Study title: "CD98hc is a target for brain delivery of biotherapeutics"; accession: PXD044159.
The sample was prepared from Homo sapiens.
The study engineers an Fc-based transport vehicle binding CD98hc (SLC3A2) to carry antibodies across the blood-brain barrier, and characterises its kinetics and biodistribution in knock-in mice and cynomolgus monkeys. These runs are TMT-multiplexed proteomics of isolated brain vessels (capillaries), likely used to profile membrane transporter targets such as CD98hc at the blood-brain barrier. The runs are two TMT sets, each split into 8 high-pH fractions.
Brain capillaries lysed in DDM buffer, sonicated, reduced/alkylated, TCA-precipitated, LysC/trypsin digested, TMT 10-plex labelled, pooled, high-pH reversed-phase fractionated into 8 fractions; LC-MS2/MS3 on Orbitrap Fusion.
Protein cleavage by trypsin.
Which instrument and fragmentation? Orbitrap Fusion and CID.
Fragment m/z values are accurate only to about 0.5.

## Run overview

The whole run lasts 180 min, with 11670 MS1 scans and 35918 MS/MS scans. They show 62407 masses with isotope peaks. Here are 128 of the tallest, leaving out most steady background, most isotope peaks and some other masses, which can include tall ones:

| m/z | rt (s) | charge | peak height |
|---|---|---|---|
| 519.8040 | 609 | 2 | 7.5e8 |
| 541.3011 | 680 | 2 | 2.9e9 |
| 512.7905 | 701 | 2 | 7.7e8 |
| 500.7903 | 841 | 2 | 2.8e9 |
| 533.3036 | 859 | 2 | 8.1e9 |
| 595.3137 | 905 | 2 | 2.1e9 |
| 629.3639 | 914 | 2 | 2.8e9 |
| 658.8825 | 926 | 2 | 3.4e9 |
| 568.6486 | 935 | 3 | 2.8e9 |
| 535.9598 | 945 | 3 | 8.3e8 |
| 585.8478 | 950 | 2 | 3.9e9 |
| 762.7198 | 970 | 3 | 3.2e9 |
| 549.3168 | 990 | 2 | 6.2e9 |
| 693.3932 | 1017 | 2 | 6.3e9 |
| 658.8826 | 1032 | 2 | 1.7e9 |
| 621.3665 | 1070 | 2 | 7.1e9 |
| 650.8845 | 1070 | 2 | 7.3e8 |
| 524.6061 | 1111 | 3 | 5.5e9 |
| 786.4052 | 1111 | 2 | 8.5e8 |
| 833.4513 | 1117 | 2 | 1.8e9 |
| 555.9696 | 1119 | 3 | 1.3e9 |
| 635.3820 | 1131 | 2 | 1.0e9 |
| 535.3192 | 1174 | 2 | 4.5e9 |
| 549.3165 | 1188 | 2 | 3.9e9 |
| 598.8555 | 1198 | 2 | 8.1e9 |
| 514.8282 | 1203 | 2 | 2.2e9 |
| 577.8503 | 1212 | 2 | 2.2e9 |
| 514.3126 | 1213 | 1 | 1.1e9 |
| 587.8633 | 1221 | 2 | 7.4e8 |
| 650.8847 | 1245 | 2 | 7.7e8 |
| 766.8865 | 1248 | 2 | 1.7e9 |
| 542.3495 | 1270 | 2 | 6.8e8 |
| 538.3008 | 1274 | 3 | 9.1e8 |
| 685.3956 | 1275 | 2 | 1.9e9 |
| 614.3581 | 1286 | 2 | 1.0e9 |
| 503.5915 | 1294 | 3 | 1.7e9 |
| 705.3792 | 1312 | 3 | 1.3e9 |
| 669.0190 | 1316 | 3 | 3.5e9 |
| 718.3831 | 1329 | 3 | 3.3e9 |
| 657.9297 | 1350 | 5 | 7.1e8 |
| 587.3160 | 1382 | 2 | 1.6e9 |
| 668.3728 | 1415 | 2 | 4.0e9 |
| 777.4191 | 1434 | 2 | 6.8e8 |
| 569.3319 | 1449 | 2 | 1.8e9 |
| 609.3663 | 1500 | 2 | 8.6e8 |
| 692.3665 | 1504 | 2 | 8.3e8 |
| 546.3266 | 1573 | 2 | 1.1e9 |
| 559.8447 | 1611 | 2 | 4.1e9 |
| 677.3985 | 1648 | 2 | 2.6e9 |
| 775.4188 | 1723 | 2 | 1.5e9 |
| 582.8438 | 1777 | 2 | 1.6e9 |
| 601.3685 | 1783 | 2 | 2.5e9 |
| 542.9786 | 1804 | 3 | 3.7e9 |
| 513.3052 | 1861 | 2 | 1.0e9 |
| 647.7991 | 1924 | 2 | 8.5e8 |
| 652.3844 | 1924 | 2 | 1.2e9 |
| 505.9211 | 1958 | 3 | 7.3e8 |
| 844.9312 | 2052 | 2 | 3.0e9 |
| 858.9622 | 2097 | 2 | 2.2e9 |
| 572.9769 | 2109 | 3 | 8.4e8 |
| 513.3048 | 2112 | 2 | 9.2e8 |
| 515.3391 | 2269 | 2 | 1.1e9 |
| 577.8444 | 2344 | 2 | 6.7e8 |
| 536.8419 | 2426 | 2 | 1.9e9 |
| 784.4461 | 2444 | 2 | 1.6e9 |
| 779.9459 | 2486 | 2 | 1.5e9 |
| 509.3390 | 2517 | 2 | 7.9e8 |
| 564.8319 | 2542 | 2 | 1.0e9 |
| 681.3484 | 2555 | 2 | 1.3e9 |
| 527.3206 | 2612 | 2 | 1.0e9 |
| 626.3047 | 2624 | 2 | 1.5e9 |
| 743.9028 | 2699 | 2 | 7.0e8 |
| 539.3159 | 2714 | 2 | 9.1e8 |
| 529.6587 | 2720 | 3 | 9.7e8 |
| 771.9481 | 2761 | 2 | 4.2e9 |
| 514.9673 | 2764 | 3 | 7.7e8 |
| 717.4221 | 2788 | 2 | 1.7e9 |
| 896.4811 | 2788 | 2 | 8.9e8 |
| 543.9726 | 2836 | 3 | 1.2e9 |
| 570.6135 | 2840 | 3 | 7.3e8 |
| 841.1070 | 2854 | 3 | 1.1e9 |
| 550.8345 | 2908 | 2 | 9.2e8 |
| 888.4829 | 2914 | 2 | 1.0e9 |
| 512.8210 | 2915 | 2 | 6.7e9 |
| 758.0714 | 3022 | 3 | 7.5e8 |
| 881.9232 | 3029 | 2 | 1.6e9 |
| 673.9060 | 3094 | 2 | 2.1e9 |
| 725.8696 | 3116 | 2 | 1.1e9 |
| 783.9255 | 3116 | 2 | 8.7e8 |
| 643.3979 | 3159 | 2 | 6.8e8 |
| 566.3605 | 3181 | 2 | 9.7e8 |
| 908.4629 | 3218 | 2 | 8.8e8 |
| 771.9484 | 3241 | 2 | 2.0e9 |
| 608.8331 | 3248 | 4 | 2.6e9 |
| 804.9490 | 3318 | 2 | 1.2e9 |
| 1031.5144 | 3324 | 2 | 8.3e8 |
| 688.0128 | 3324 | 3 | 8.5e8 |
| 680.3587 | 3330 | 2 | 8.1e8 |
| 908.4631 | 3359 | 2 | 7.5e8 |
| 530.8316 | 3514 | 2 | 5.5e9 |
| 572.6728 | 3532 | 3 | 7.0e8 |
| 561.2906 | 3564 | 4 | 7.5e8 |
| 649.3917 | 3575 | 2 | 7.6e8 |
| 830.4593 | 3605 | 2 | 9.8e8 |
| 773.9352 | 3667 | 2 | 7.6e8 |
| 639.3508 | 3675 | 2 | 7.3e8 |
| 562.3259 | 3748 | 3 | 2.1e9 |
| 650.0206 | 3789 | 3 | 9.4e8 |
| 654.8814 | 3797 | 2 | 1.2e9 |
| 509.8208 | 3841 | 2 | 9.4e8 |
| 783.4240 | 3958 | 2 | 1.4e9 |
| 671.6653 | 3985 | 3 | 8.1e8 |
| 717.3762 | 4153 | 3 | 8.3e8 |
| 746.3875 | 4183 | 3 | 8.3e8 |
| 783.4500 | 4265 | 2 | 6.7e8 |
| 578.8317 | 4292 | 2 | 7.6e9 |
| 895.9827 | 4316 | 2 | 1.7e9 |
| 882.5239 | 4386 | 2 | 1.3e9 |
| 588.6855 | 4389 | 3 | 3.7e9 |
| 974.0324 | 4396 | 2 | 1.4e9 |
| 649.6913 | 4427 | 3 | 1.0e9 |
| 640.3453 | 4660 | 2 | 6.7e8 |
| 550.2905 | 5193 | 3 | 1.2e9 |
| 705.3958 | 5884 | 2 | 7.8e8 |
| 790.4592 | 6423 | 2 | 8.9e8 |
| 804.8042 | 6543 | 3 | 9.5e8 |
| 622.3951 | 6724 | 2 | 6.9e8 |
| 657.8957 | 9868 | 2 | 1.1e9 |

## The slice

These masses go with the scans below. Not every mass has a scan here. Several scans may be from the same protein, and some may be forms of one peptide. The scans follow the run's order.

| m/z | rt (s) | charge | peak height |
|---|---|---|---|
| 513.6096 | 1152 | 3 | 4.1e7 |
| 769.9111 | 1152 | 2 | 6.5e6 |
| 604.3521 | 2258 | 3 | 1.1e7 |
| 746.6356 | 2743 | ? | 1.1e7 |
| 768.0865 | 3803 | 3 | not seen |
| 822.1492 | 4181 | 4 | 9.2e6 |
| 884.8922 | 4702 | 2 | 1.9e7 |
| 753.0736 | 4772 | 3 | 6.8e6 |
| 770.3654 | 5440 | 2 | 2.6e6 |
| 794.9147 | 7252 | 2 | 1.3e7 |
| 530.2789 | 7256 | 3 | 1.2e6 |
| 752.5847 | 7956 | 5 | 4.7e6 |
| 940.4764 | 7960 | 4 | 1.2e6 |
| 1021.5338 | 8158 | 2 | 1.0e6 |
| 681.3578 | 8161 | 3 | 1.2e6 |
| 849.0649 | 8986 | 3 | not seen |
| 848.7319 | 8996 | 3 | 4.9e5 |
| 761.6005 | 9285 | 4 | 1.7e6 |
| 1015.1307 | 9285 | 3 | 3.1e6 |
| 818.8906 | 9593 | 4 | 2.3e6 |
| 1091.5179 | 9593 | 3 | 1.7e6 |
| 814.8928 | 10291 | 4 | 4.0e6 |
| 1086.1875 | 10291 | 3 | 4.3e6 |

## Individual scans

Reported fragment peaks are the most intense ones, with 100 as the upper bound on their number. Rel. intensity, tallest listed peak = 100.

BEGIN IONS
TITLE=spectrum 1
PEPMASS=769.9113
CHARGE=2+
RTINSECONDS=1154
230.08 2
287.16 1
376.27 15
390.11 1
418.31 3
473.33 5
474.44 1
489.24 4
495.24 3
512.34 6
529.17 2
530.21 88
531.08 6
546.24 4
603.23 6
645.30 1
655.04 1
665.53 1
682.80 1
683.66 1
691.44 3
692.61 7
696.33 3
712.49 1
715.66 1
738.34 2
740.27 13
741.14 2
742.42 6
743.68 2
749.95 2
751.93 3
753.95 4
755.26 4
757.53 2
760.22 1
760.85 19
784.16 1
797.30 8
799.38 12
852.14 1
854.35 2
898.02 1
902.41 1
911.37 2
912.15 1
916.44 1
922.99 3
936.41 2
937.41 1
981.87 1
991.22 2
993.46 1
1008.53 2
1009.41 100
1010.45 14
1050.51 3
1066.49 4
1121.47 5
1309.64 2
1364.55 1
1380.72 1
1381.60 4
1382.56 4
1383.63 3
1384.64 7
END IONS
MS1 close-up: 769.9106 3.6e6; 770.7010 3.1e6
Top hit: [+229.1629]-GMAGGHGPDGPK[+229.1629]
Assignment confidence: 99%
Protein: Collagen alpha-2(V) chain (COL5A2, P05997)
Peak assignments:
- y1, 376.27
- b2, 418.31
- y2, 473.33
- y2 M+1, 474.44
- b3, 489.24
- y3-H2O, 512.34
- y3, 530.21
- y3 M+1, 531.08
- b4, 546.24
- b5, 603.23
- y4, 645.30
- b6, 740.27
- b6 M+1, 741.14
- y5, 742.42
- precursor-H2O^2+, 760.85
- b7, 797.30
- y6, 799.38
- y7, 936.41
- y7 M+1, 937.41
- b9, 1009.41
- b9 M+1, 1010.45
- y9, 1050.51
- b10, 1066.49
- y10, 1121.47

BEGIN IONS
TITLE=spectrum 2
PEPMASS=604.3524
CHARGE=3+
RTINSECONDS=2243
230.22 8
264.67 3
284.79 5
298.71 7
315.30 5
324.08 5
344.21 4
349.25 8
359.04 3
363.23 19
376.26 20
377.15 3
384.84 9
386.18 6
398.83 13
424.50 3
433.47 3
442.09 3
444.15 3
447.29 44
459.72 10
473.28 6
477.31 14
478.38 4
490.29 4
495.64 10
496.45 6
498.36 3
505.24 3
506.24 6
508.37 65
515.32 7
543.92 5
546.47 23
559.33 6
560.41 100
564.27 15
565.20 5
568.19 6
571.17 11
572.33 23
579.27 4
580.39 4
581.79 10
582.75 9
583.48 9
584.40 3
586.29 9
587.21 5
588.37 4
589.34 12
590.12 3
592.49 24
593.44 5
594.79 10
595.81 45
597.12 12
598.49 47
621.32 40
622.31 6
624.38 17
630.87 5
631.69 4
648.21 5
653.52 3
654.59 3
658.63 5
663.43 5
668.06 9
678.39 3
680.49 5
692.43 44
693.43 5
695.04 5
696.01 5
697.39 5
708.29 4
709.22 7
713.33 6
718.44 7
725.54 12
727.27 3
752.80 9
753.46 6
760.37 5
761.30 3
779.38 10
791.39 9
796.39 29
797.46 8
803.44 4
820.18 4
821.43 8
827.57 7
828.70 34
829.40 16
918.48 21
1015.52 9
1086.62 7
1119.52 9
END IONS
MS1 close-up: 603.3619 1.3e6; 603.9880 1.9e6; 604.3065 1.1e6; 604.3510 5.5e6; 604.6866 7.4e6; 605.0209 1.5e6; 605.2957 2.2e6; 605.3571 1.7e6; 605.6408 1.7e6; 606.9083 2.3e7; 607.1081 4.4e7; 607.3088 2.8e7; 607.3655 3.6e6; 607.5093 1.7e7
Top hit: [+229.1629]-RPLEAPPEAGSTK[+229.1629]
Assignment confidence: 99%
Protein: RNA-binding protein Nova-1 (NOVA1, P51513)
Peak assignments:
- b4^2+, 363.23
- y1, 376.26
- y1 M+1, 377.15
- b1, 386.18
- b5^2+, 398.83
- b6^2+, 447.29
- y7^2+, 459.72
- y2, 477.31
- y2 M+1, 478.38
- b7^2+, 495.64
- y8^2+, 508.37
- y9^2+, 543.92
- b8^2+, 560.41
- y3, 564.27
- y3 M+1, 565.20
- b9^2+, 595.81
- precursor-H2O^3+, 598.49
- y4, 621.32
- y4 M+1, 622.31
- b10^2+, 624.38
- b11^2+, 668.06
- y5, 692.43
- y5 M+1, 693.43
- y12^2+, 713.33
- b12^2+, 718.44
- b4, 725.54
- b5-NH3, 779.38
- b5, 796.39
- b5 M+1, 797.46
- y6, 821.43
- y7, 918.48
- y8, 1015.52
- y9, 1086.62
- b8, 1119.52

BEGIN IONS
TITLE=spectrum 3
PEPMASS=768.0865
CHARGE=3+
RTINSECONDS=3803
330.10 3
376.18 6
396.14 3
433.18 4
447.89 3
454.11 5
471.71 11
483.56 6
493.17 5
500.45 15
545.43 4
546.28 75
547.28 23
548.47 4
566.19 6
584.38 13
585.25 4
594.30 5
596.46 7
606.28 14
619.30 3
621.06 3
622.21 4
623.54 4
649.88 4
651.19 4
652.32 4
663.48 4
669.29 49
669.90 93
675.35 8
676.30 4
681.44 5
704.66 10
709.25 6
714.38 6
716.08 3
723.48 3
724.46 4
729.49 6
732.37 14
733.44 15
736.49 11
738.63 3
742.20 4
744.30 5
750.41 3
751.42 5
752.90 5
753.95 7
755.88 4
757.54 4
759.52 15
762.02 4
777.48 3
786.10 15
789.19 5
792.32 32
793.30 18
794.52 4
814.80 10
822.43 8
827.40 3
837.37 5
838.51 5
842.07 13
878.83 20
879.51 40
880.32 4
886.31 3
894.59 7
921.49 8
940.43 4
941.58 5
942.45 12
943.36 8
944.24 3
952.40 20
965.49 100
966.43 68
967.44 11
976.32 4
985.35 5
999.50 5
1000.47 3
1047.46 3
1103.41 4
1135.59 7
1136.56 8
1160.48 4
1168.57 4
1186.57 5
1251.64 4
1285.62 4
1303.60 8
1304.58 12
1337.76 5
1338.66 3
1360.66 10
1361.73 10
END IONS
Top hit: [+229.1629]-VGPP[+15.9949]GP[+15.9949]AGAP[+15.9949]GPAGPLGEP[+15.9949]GK[+229.1629]
Assignment confidence: 50%
Could also be: [+229.1629]-VGP[+15.9949]P[+15.9949]GPAGAP[+15.9949]GPAGPLGEP[+15.9949]GK[+229.1629] (confidence 15%)
Protein: Collagen alpha-2(V) chain (COL5A2, P05997), if the peptide is right
Peak assignments for the leading candidate:
- y1, 376.18
- y2, 433.18
- y7^2+, 471.71
- y8^2+, 500.45
- y3, 546.28
- y3 M+1, 547.28
- y10^2+, 584.38
- b4, 596.46
- y12^2+, 669.29
- y4, 675.35
- y4 M+1, 676.30
- y13^2+, 704.66
- y5-H2O, 714.38
- y5, 732.37
- y14^2+, 733.44
- b16^2+, 786.10
- b17^2+, 814.80
- b7, 837.37
- b18^2+, 878.83
- b8, 894.59
- y7, 942.45
- y7 M+1, 943.36
- b9, 965.49
- b9 M+1, 966.43
- y8, 999.50
- y8 M+1, 1000.47
- b11, 1135.59
- b13, 1303.60
- y12, 1337.76
- y12 M+1, 1338.66
- b14, 1360.66
- b14 M+1, 1361.73

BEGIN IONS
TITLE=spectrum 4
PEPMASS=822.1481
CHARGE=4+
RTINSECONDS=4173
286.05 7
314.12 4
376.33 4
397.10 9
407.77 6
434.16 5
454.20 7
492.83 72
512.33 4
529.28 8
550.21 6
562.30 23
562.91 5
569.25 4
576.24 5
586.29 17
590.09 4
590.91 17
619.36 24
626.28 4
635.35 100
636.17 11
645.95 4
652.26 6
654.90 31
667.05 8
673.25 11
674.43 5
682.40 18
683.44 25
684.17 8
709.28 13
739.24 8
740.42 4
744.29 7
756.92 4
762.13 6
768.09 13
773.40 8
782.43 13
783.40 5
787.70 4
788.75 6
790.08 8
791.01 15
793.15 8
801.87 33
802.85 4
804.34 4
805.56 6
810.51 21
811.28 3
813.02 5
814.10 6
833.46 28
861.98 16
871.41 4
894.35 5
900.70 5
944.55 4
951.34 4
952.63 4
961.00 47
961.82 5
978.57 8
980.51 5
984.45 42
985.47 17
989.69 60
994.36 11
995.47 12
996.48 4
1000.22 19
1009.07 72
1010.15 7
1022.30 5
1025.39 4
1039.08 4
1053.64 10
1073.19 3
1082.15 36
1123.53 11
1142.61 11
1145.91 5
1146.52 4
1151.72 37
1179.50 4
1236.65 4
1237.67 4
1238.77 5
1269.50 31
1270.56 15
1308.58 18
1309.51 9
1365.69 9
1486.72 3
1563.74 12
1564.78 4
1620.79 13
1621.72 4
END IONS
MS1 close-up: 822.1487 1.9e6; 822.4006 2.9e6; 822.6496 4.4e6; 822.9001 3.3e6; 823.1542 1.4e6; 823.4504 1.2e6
Top hit: [+229.1629]-GPQGLQGQQGGAGPTGPP[+15.9949]GEP[+15.9949]GDP[+15.9949]GPMGPIGSR
Assignment confidence: 70%
Protein: Collagen alpha-2(V) chain (COL5A2, P05997), if the peptide is right
Peak assignments:
- y8^2+, 407.77
- y10^2+, 492.83
- y5, 529.28
- y11^2+, 550.21
- b9^2+, 562.30
- y6, 586.29
- b10^2+, 590.91
- b11^2+, 619.36
- y13^2+, 635.35
- b12^2+, 654.90
- b5, 682.40
- b13^2+, 683.44
- a6 or b15^2+, 782.43
- b16-H2O^2+, 801.87
- b6, 810.51
- y17^2+, 833.46
- y18^2+, 861.98
- y9, 871.41
- b19^2+, 944.55
- y20^2+, 961.00
- b8-NH3, 978.57
- y10, 984.45
- y10 M+1, 985.47
- y21^2+, 989.69
- b8, 995.47
- b8 M+1, 996.48
- b20-H2O^2+, 1000.22
- b20^2+, 1009.07
- y23^2+, 1053.64
- y24^2+, 1082.15
- b9, 1123.53
- b23-H2O^2+, 1142.61
- y25^2+, 1145.91
- b23^2+, 1151.72
- b25^2+, 1236.65
- y27^2+, 1238.77
- y13, 1269.50
- y13 M+1, 1270.56
- b12, 1308.58
- b12 M+1, 1309.51
- b13, 1365.69
- b15, 1563.74
- b15 M+1, 1564.78
- b16, 1620.79
- b16 M+1, 1621.72

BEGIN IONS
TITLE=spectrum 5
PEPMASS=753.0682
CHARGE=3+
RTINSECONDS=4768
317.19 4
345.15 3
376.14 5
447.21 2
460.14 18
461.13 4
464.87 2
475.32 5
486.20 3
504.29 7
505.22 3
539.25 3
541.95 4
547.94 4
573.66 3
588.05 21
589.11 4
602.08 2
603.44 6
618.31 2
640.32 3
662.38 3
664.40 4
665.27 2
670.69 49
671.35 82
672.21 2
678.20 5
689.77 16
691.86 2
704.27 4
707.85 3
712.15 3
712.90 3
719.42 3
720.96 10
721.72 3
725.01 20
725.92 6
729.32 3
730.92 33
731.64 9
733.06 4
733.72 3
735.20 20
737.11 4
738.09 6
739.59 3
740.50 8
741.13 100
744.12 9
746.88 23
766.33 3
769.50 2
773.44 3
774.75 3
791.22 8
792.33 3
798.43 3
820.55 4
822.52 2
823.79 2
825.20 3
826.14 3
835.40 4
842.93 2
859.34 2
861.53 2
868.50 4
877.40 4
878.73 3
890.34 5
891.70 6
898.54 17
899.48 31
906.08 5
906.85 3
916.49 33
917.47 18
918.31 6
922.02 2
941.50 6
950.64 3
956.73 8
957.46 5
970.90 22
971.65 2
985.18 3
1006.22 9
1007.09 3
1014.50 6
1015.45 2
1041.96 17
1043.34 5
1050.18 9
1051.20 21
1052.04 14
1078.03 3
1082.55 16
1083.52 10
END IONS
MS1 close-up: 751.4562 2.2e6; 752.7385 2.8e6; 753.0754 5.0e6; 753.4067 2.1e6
Top hit: [+229.1629]-DDFALVQRPGPGLSQEAAR as its M+1 isotope
Assignment confidence: 70%
Could also be: [+229.1629]-DDFALVQRPGPGLSQ[+0.9840]EAAR (confidence 10%); [+229.1629]-DDFALVQ[+0.9840]RPGPGLSQEAAR (confidence 5%)
Protein: Coiled-coil and C2 domain-containing protein 1A (CC2D1A, Q6P1N0)
Peak assignments for the leading candidate:
- b1, 345.15
- b2, 460.14
- b2 M+1, 461.13
- b8^2+, 588.05
- precursor-H2O^3+, 746.88
- b5, 791.22
- b5 M+1, 792.33
- y17^2+, 899.48
- b16^2+, 970.90
- b17^2+, 1006.22
- b18^2+, 1041.96
- y11, 1082.55
- y11 M+1, 1083.52

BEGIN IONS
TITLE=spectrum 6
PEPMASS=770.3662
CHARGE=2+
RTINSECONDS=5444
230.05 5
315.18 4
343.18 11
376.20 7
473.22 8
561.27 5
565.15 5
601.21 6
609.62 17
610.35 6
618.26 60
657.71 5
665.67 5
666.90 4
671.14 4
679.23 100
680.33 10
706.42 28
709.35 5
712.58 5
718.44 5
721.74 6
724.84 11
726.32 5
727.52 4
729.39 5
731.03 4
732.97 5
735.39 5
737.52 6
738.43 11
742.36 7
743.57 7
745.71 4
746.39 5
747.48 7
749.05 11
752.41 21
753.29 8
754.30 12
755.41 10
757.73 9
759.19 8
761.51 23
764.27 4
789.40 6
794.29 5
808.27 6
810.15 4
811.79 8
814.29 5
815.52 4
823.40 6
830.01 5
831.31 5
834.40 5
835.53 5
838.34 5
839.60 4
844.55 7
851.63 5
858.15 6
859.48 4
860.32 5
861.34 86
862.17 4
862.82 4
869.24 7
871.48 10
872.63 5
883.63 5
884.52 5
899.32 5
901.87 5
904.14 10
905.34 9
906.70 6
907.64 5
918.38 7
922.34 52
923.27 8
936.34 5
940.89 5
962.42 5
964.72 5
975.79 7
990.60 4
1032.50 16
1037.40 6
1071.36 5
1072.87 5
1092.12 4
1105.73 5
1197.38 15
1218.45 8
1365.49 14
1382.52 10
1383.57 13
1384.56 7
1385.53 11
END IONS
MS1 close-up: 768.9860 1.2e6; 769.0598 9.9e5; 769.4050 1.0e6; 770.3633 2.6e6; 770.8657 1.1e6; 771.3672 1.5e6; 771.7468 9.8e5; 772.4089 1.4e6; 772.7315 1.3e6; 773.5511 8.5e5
Top hit: [+229.1629]-IC[+57.0215]DQDGNWFR
Assignment confidence: 99%
Protein: Calcitonin gene-related peptide type 1 receptor (CALCRL, Q16602)
Peak assignments:
- a1, 315.18
- b1, 343.18
- b3, 618.26
- y5, 679.23
- y5 M+1, 680.33
- b4, 746.39
- precursor-H2O^2+, 761.51
- y6, 794.29
- b5, 861.34
- b5 M+1, 862.17
- b6, 918.38
- y7, 922.34
- y7 M+1, 923.27
- b7, 1032.50
- y8, 1037.40
- y9, 1197.38
- b8, 1218.45
- b9, 1365.49

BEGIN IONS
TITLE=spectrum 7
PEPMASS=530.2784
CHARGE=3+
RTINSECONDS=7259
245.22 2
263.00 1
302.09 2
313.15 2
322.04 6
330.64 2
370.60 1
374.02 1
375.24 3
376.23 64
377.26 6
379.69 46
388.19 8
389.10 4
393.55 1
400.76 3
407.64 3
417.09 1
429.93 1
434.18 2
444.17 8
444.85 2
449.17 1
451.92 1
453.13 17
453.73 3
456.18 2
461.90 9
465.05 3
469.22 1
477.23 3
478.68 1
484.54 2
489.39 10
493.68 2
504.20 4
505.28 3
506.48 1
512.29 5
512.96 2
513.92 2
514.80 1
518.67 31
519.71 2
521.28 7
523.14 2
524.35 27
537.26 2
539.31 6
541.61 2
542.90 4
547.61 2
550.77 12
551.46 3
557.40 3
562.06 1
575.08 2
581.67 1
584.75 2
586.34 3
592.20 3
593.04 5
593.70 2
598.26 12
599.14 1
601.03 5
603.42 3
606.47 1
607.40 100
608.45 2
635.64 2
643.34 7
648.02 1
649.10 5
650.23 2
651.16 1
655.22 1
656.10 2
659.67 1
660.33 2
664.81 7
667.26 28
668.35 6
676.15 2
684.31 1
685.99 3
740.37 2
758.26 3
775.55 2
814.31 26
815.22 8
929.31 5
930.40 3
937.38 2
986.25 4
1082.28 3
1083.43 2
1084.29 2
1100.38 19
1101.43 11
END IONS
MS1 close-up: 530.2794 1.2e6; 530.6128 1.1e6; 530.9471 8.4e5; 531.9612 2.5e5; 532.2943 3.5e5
Top hit: FLQDYFDGNLK[+229.1629]
Assignment confidence: 99%
Protein: Protein disulfide-isomerase A3 (PDIA3, P30101)
Peak assignments:
- y1, 376.23
- y1 M+1, 377.26
- y5-H2O^2+ or y5-NH3^2+, 379.69
- y5^2+, 388.19
- b6^2+, 407.64
- y6-NH3^2+ or y6-H2O^2+, 453.13
- y6^2+, 461.90
- y2, 489.39
- b4, 504.20
- precursor-H2O^3+, 524.35
- b9^2+, 550.77
- y3-NH3, 586.34
- b10-H2O^2+, 598.26
- y3, 603.42
- b10^2+, 607.40
- y4-NH3, 643.34
- y9^2+, 664.81
- b5, 667.26
- b5 M+1, 668.35
- y5, 775.55
- b6, 814.31
- b6 M+1, 815.22
- b7, 929.31
- b7 M+1, 930.40
- b9, 1100.38
- b9 M+1, 1101.43

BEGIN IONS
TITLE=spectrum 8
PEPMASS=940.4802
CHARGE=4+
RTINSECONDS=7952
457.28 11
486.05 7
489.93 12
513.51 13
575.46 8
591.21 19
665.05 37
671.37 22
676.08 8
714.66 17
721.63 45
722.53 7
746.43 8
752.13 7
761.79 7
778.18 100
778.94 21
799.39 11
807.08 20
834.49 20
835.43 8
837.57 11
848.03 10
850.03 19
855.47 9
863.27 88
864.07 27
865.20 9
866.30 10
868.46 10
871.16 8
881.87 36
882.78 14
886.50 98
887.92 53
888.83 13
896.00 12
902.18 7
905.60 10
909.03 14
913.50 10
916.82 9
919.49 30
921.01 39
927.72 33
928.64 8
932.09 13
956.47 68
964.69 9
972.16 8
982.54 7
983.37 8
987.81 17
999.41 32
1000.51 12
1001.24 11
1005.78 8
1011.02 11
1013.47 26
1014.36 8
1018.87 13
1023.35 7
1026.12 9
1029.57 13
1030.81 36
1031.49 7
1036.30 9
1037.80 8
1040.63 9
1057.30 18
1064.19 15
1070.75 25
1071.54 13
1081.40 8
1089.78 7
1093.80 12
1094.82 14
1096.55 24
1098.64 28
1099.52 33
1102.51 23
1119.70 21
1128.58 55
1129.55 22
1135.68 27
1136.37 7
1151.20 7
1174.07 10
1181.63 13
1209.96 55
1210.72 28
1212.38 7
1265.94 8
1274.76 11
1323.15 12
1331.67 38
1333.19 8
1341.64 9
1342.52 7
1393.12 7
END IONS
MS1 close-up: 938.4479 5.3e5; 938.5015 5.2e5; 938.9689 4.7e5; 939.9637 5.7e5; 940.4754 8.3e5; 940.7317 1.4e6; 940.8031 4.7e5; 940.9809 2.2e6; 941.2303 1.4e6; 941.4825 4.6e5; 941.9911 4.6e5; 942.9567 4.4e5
Top hit: FAHTNVESLVNEYDDNGEGIILFRPSHLTNK[+229.1629]
Assignment confidence: 99%
Protein: Protein disulfide-isomerase A3 (PDIA3, P30101)
Peak assignments:
- b4, 457.28
- y7^2+, 513.51
- y9^2+, 665.05
- b12^2+, 671.37
- y16^3+, 676.08
- y10^2+, 721.63
- y11^2+, 778.18
- b7, 799.39
- y13^2+, 863.27
- b8, 886.50
- y21^3+, 887.92
- y22^3+, 921.01
- y14^2+, 927.72
- y15^2+, 956.47
- b9-NH3, 982.54
- b9, 999.41
- b9 M+1, 1000.51
- y25^3+, 1030.81
- y17^2+, 1070.75
- b10, 1098.64
- y18^2+ or b30^3+, 1128.58
- y8, 1181.63
- y19^2+, 1209.96
- y21^2+, 1331.67
- b12, 1341.64
- b12 M+1, 1342.52

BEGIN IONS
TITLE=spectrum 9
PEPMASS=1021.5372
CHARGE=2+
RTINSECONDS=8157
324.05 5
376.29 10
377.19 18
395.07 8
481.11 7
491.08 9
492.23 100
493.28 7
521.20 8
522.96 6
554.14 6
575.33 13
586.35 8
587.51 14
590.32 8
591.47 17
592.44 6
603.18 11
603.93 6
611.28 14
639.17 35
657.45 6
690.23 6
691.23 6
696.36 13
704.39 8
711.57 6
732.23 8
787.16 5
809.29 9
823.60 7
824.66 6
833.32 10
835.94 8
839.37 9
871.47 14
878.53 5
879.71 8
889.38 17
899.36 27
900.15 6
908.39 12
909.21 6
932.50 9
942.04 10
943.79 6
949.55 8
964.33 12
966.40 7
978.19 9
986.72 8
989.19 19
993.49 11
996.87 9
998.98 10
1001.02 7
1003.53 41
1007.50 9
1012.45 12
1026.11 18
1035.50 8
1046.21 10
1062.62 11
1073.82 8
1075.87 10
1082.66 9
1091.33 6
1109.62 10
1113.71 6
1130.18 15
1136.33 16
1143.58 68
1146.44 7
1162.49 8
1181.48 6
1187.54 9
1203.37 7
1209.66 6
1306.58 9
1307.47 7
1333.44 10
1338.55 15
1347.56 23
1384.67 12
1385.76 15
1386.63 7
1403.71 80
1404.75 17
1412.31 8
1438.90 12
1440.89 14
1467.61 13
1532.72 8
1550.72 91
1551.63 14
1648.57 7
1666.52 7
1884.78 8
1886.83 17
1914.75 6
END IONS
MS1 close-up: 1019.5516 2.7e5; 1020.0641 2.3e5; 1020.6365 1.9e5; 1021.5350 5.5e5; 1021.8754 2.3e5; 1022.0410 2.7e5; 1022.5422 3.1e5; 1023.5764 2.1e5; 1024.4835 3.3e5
Top hit: [+229.1629]-FDFPYPNVEEAQK[+229.1629]
Assignment confidence: 99%
Protein: Coiled-coil and C2 domain-containing protein 1A (CC2D1A, Q6P1N0)
Peak assignments:
- y1, 376.29
- b1, 377.19
- b2, 492.23
- b2 M+1, 493.28
- y3, 575.33
- a3, 611.28
- b3, 639.17
- y4, 704.39
- y5 or y12^2+, 833.32
- a5, 871.47
- b5, 899.36
- y6, 932.50
- precursor-H2O^2+, 1012.45
- y8, 1143.58
- a8, 1181.48
- b8, 1209.66
- y9, 1306.58
- y9 M+1, 1307.47
- b9, 1338.55
- y10, 1403.71
- y10 M+1, 1404.75
- b10, 1467.61
- y11-H2O, 1532.72
- y11, 1550.72
- y11 M+1, 1551.63

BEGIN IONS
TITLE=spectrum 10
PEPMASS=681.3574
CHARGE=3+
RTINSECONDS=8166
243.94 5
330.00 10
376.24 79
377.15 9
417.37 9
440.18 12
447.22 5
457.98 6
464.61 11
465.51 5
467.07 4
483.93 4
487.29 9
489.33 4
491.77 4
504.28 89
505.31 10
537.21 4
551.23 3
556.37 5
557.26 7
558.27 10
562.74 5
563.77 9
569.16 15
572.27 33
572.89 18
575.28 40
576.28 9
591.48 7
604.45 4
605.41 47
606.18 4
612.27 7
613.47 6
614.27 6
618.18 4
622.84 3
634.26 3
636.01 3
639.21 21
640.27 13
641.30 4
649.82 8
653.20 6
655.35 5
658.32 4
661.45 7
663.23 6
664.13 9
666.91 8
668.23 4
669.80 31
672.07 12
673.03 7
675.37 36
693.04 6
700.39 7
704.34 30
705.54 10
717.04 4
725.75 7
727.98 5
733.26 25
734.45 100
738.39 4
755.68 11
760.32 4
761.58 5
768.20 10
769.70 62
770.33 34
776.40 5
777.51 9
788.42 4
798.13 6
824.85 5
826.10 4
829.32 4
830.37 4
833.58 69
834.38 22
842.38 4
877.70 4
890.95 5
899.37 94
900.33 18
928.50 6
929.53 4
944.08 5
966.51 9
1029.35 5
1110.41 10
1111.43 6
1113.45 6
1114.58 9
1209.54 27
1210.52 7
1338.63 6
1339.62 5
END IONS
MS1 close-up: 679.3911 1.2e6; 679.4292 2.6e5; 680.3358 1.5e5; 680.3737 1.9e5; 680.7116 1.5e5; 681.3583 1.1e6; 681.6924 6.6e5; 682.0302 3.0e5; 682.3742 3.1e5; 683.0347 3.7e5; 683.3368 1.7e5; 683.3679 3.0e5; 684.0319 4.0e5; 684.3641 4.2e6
Same neutral mass as scan 9, in a different charge state and at about the same time. Recurring here: that scan's b3, b5, b8, b9, y1, y3 and y4.
Top hit: [+229.1629]-FDFPYPNVEEAQK[+229.1629]
Assignment confidence: 99%
Protein: Coiled-coil and C2 domain-containing protein 1A (CC2D1A, Q6P1N0)
Peak assignments:
- y1, 376.24
- y5^2+, 417.37
- y2-NH3, 487.29
- y2, 504.28
- y2 M+1, 505.31
- y3-H2O, 557.26
- y3-NH3, 558.27
- y8-NH3^2+ or y8-H2O^2+, 563.77
- y8^2+, 572.27
- y3, 575.28
- y3 M+1, 576.28
- b8^2+, 605.41
- b3, 639.21
- b9^2+, 669.80
- precursor-H2O^3+, 675.37
- y4, 704.34
- y4 M+1, 705.54
- b10^2+, 734.45
- b11^2+, 769.70
- b5, 899.37
- b5 M+1, 900.33
- b7, 1110.41
- b7 M+1, 1111.43
- b8, 1209.54
- b8 M+1, 1210.52
- b9, 1338.63
- b9 M+1, 1339.62

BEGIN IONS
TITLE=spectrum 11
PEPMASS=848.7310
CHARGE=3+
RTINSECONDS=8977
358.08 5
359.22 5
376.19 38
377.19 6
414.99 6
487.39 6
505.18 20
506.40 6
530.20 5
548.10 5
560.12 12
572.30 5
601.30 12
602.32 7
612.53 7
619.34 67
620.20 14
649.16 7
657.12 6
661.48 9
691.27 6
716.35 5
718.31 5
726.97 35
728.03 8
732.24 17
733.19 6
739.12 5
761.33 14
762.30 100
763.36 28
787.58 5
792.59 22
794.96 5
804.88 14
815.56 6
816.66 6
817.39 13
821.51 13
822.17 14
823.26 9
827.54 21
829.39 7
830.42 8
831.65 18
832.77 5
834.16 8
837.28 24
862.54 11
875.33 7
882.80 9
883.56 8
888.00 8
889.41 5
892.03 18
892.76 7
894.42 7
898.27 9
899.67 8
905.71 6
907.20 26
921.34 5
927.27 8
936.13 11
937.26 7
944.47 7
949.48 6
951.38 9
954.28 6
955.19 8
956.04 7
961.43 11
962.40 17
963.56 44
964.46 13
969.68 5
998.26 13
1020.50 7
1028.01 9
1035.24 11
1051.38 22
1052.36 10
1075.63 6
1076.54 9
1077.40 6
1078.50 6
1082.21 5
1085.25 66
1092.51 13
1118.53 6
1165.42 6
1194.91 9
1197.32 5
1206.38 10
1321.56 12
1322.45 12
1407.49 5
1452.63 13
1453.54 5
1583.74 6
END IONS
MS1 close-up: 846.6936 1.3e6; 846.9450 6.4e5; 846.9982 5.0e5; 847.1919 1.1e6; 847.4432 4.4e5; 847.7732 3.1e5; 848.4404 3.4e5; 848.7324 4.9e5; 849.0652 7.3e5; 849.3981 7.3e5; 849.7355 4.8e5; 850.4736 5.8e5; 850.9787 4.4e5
Top hit: [+229.1629]-GTC[+57.0215]TLPSMEDMMNDINEK[+229.1629]
Assignment confidence: 99%
Protein: Flavin-containing monooxygenase 3 (FMO3, P31513)
Peak assignments:
- y1, 376.19
- y1 M+1, 377.19
- y2, 505.18
- b3-H2O, 530.20
- b3, 548.10
- y3-H2O, 601.30
- y3, 619.34
- y3 M+1, 620.20
- b4, 649.16
- b10^2+, 661.48
- b11^2+, 726.97
- y4, 732.24
- y4 M+1, 733.19
- b5, 762.30
- b5 M+1, 763.36
- b12^2+, 792.59
- y5-H2O, 829.39
- y5-NH3, 830.42
- y13-H2O^2+, 882.80
- y13^2+, 892.03
- b14^2+, 907.20
- y6-NH3, 944.47
- y6, 961.43
- b15^2+, 963.56
- b16^2+, 1020.50
- b17^2+, 1085.25
- y7, 1092.51
- b9, 1206.38
- b10, 1321.56
- b10 M+1, 1322.45
- b11, 1452.63
- b11 M+1, 1453.54
- b12, 1583.74

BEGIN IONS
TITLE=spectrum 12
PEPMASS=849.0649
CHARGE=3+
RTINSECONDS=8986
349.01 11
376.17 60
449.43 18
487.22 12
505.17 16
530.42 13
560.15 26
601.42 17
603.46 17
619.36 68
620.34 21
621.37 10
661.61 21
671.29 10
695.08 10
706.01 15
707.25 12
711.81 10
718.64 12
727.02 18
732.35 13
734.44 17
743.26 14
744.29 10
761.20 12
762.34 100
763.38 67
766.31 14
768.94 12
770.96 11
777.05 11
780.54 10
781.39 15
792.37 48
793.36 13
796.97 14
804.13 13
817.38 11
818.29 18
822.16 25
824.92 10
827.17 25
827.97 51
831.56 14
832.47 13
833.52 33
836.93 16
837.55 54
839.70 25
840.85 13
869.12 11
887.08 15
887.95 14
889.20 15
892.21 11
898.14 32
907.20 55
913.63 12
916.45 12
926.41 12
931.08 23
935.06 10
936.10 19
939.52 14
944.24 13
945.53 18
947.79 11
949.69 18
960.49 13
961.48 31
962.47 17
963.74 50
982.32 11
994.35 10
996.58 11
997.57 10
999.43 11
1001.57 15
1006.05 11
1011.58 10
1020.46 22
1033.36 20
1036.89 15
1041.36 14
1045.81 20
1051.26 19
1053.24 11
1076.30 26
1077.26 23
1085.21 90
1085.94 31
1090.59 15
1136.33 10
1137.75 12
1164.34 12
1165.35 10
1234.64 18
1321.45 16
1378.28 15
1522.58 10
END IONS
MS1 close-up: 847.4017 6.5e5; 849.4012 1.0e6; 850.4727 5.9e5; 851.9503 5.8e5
Top hit: [+229.1629]-GTC[+57.0215]TLPSMEDMMNDINEK[+229.1629] as its M+1 isotope
Assignment confidence: 60%
Could also be: [+229.1629]-GTC[+57.0215]TLPSMEDMMN[+0.9840]DINEK[+229.1629] (confidence 40%)
Protein: Flavin-containing monooxygenase 3 (FMO3, P31513)
Peak assignments for the leading candidate:
- y1, 376.17
- y2-H2O, 487.22
- y2, 505.17
- y3, 619.36
- y3 M+1, 620.34
- b11^2+, 727.02
- y4, 732.35
- b5, 762.34
- b12^2+, 792.37
- b14-H2O^2+, 898.14
- b14^2+, 907.20
- y6, 961.48
- y6 M+1, 962.47
- b15^2+, 963.74
- b16^2+, 1020.46
- b17^2+, 1085.21
- b10, 1321.45

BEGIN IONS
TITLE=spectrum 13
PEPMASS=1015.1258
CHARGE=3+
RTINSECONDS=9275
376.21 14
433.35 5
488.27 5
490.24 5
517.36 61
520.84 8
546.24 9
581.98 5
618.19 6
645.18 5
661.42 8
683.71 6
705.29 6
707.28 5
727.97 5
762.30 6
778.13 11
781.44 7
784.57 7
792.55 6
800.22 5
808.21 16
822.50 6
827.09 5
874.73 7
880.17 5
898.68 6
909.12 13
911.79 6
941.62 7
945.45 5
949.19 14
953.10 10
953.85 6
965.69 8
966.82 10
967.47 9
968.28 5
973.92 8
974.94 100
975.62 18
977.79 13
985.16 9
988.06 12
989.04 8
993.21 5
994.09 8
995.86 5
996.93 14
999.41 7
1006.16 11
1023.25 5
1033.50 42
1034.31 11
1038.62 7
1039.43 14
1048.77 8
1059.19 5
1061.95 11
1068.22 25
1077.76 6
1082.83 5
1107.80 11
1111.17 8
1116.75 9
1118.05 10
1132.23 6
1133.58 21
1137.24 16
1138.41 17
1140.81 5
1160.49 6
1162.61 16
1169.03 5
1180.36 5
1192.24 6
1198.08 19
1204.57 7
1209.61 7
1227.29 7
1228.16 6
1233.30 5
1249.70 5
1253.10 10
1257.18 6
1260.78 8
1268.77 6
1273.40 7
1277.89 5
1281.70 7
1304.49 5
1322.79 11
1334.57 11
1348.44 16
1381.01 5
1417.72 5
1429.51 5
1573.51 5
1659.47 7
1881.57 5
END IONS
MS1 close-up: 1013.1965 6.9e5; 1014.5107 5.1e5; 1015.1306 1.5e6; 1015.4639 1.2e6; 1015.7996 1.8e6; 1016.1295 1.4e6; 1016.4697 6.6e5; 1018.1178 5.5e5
Top hit: NM[+15.9949]NC[+57.0215]IEMGGNPLENSGFEPGAFDGLK[+229.1629]
Assignment confidence: 85%
Protein: Biglycan (BGN, P21810)
Peak assignments:
- y1, 376.21
- y8^2+, 517.36
- y3, 546.24
- y4, 661.42
- b6, 778.13
- y13^2+, 784.57
- y5, 808.21
- b7, 909.12
- b8-NH3, 949.19
- y16^2+, 953.85
- b18-H2O^2+, 996.93
- b18^2+ or b9-NH3, 1006.16
- b9, 1023.25
- y8, 1033.50
- y8 M+1, 1034.31
- y18^2+, 1039.43
- y19^2+, 1068.22
- b20^2+, 1082.83
- y20^2+, 1133.58
- b10, 1137.24
- y9, 1162.61
- y21^2+, 1198.08
- b24^2+, 1277.89
- y23^2+ or b25^2+, 1334.57
- b17, 1881.57

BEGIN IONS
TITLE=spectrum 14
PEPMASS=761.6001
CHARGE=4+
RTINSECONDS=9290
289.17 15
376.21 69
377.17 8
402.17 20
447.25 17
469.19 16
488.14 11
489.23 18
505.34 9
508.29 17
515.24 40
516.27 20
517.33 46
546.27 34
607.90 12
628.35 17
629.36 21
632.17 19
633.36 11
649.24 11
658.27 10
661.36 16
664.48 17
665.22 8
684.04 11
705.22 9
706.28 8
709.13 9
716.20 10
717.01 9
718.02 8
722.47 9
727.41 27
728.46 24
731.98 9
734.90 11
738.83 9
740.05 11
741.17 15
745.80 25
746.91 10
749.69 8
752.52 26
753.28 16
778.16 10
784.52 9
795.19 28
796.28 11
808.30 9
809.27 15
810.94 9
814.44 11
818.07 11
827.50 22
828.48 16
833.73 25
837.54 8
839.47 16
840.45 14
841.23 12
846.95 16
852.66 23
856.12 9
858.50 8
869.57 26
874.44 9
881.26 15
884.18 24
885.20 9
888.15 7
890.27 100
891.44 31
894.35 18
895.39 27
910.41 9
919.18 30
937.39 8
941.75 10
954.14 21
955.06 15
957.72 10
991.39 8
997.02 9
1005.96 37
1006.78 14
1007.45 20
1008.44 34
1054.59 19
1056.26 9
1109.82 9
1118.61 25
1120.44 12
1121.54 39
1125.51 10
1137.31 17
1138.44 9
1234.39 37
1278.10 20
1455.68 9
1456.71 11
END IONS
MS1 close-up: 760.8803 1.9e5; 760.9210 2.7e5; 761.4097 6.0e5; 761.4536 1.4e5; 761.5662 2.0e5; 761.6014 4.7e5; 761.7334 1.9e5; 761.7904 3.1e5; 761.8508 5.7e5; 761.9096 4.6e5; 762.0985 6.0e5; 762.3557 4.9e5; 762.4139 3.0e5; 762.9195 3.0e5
Same neutral mass as scan 13, at another charge and at about the same time. Shared peaks include that scan's b24^2+, y1, y3, y4, y5, y8^2+, y13^2+ and y16^2+.
Top hit: NM[+15.9949]NC[+57.0215]IEMGGNPLENSGFEPGAFDGLK[+229.1629]
Assignment confidence: 85%
Could also be: NMNC[+57.0215]IEM[+15.9949]GGNPLENSGFEPGAFDGLK[+229.1629] (confidence 10%)
Protein: Biglycan (BGN, P21810)
Peak assignments for the leading candidate:
- y1, 376.21
- y1 M+1, 377.17
- y2, 489.23
- y8^2+, 517.33
- y3, 546.27
- b5-NH3, 632.17
- b5, 649.24
- y4, 661.36
- y11^2+, 684.04
- b13^2+, 738.83
- b6, 778.16
- y13^2+, 784.52
- y5, 808.30
- b15^2+, 839.47
- y16^2+, 954.14
- b18^2+, 1005.96
- b19^2+, 1054.59
- b21^2+, 1118.61
- b10, 1137.31
- b10 M+1, 1138.44
- b11, 1234.39
- b24^2+, 1278.10

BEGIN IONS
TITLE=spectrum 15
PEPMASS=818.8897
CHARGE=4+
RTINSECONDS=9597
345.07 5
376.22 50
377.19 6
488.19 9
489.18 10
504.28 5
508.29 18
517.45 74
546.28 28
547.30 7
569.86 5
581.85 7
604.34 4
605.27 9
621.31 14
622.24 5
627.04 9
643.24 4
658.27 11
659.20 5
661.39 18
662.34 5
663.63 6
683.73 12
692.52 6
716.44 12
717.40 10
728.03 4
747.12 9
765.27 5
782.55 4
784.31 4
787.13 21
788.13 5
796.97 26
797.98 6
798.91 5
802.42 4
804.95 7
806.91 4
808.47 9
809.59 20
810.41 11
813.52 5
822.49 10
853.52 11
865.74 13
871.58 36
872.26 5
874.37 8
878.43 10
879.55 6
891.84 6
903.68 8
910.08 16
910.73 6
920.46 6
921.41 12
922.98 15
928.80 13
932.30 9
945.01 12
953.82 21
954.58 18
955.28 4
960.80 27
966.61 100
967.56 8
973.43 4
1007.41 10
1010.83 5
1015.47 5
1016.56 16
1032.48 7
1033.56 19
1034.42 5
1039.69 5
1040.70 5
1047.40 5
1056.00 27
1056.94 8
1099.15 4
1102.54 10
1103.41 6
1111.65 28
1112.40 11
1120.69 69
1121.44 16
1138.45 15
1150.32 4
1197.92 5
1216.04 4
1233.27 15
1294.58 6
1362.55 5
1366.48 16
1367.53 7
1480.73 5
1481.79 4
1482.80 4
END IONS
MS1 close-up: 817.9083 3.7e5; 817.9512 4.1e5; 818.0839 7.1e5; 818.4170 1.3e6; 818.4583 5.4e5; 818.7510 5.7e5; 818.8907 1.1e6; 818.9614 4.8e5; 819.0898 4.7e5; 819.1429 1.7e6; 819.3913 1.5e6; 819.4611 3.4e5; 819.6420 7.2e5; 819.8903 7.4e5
Compared with scan 14, the neutral mass is about 229.16 Da heavier. Recurring here: that scan's y1, y2, y3, y4, y5, y8^2+ and y13^2+. Shifted by that mass, divided by the ion's charge: scan 14's b5 to 878.43, b6 to 1007.41, b10 to 1366.48, b13^2+ to 853.52, b18^2+ to 1120.69.
Top hit: [+229.1629]-NM[+15.9949]NC[+57.0215]IEMGGNPLENSGFEPGAFDGLK[+229.1629]
Assignment confidence: 99%
Protein: Biglycan (BGN, P21810)
Peak assignments:
- y1, 376.22
- y1 M+1, 377.19
- y2, 489.18
- y8^2+, 517.45
- y3, 546.28
- y3 M+1, 547.30
- y9^2+, 581.85
- b3, 605.27
- y4, 661.39
- y4 M+1, 662.34
- y11^2+ or b10^2+, 683.73
- b4, 765.27
- y13^2+, 784.31
- y5, 808.47
- b13^2+, 853.52
- b5, 878.43
- b15-H2O^2+ or y16-H2O^2+, 945.01
- b15^2+ or y16^2+, 953.82
- b6, 1007.41
- y8-NH3, 1016.56
- y8, 1033.56
- y8 M+1, 1034.42
- y18^2+, 1039.69
- b17^2+, 1056.00
- b18-H2O^2+, 1111.65
- b18^2+, 1120.69
- b7-NH3, 1121.44
- b7, 1138.45
- b21^2+, 1233.27
- b10, 1366.48
- b10 M+1, 1367.53

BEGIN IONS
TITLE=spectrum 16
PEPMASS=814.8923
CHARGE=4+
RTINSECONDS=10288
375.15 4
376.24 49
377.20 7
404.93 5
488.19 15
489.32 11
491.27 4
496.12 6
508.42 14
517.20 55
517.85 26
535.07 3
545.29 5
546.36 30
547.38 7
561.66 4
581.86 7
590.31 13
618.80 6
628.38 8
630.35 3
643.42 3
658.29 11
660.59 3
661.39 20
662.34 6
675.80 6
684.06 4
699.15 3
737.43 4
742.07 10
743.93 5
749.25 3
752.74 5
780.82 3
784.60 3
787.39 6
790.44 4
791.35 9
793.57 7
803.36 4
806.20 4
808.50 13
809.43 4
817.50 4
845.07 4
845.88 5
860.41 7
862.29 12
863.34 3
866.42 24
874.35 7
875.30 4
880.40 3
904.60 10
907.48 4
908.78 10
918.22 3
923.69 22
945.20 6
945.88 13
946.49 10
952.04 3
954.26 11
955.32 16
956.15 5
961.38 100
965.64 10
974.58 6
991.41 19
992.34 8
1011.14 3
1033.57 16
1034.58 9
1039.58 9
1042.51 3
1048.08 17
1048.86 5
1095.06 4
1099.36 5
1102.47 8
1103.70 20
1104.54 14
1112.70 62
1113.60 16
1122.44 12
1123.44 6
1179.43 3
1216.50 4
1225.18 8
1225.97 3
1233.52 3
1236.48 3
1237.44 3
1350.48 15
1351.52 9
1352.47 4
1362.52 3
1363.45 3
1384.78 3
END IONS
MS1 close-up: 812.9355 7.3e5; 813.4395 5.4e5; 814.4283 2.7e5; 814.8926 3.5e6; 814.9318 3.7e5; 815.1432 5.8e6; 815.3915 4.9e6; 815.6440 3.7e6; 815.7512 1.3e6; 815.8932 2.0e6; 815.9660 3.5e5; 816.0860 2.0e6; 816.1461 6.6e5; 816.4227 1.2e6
Against scan 15, this peptide measures about 15.99 Da lighter. Shared peaks include that scan's y1, y2, y3, y4, y5, y8, y8^2+ and y18^2+. Shifted by that mass: that scan's b4 to 749.25, b5 to 862.29, b6 to 991.41, b7 to 1122.44, b10 to 1350.48.
Top hit: [+229.1629]-NMNC[+57.0215]IEMGGNPLENSGFEPGAFDGLK[+229.1629]
Assignment confidence: 99%
Protein: Biglycan (BGN, P21810)
Peak assignments:
- y1, 376.24
- y1 M+1, 377.20
- y2, 489.32
- y8^2+, 517.20
- y3, 546.36
- y3 M+1, 547.38
- b8^2+, 590.31
- y4, 661.39
- y4 M+1, 662.34
- b4, 749.25
- y5-H2O, 790.44
- y5-NH3, 791.35
- y5, 808.50
- y5 M+1, 809.43
- b5, 862.29
- b5 M+1, 863.34
- b15^2+, 945.88
- y16^2+, 954.26
- b16-H2O^2+, 965.64
- b6, 991.41
- b6 M+1, 992.34
- y17^2+, 1011.14
- y8, 1033.57
- y8 M+1, 1034.58
- y18^2+, 1039.58
- b17^2+, 1048.08
- b18-H2O^2+, 1103.70
- b18^2+, 1112.70
- b7, 1122.44
- b7 M+1, 1123.44
- b8, 1179.43
- b9, 1236.48
- b9 M+1, 1237.44
- b10, 1350.48
- b10 M+1, 1351.52

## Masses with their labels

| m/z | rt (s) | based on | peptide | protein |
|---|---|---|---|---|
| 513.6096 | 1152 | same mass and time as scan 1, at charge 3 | [+229.1629]-GMAGGHGPDGPK[+229.1629] | COL5A2 |
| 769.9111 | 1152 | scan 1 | [+229.1629]-GMAGGHGPDGPK[+229.1629] | COL5A2 |
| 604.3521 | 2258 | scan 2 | [+229.1629]-RPLEAPPEAGSTK[+229.1629] | NOVA1 |
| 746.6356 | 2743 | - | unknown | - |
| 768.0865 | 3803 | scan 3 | [+229.1629]-VGPP[+15.9949]GP[+15.9949]AGAP[+15.9949]GPAGPLGEP[+15.9949]GK[+229.1629] (uncertain) | COL5A2, if the peptide is right |
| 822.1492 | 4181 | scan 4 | [+229.1629]-GPQGLQGQQGGAGPTGPP[+15.9949]GEP[+15.9949]GDP[+15.9949]GPMGPIGSR (uncertain) | COL5A2, if the peptide is right |
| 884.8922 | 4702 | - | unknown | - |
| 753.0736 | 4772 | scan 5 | [+229.1629]-DDFALVQRPGPGLSQEAAR as its M+1 isotope (modification uncertain) | CC2D1A |
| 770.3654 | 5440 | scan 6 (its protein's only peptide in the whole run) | [+229.1629]-IC[+57.0215]DQDGNWFR | CALCRL (rests on one peptide) |
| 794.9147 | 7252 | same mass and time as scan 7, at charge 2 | FLQDYFDGNLK[+229.1629] | PDIA3 |
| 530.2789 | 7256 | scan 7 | FLQDYFDGNLK[+229.1629] | PDIA3 |
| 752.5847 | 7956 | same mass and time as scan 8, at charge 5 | FAHTNVESLVNEYDDNGEGIILFRPSHLTNK[+229.1629] | PDIA3 |
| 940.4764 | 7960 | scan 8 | FAHTNVESLVNEYDDNGEGIILFRPSHLTNK[+229.1629] | PDIA3 |
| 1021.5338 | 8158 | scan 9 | [+229.1629]-FDFPYPNVEEAQK[+229.1629] | CC2D1A |
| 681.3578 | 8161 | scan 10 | [+229.1629]-FDFPYPNVEEAQK[+229.1629] | CC2D1A |
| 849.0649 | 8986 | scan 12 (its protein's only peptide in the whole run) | [+229.1629]-GTC[+57.0215]TLPSMEDMMNDINEK[+229.1629] as its M+1 isotope (uncertain) | FMO3 (rests on one peptide) |
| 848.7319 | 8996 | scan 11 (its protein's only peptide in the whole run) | [+229.1629]-GTC[+57.0215]TLPSMEDMMNDINEK[+229.1629] | FMO3 (rests on one peptide) |
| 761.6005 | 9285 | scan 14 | NM[+15.9949]NC[+57.0215]IEMGGNPLENSGFEPGAFDGLK[+229.1629] (site uncertain) | BGN |
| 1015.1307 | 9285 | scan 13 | NM[+15.9949]NC[+57.0215]IEMGGNPLENSGFEPGAFDGLK[+229.1629] | BGN |
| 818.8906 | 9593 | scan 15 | [+229.1629]-NM[+15.9949]NC[+57.0215]IEMGGNPLENSGFEPGAFDGLK[+229.1629] | BGN |
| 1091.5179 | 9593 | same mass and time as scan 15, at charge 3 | [+229.1629]-NM[+15.9949]NC[+57.0215]IEMGGNPLENSGFEPGAFDGLK[+229.1629] | BGN |
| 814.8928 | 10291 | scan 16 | [+229.1629]-NMNC[+57.0215]IEMGGNPLENSGFEPGAFDGLK[+229.1629] | BGN |
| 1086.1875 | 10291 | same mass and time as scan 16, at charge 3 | [+229.1629]-NMNC[+57.0215]IEMGGNPLENSGFEPGAFDGLK[+229.1629] | BGN |

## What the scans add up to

- Scans 5, 9 and 10: 2 peptides of Coiled-coil and C2 domain-containing protein 1A (CC2D1A, Q6P1N0). These scans cover residues 556-574 and 684-696 of its 951 residues.
- Scans 7 and 8: 2 peptides of Protein disulfide-isomerase A3 (PDIA3, P30101). These scans cover residues 184-214 and 352-362 of its 505 residues.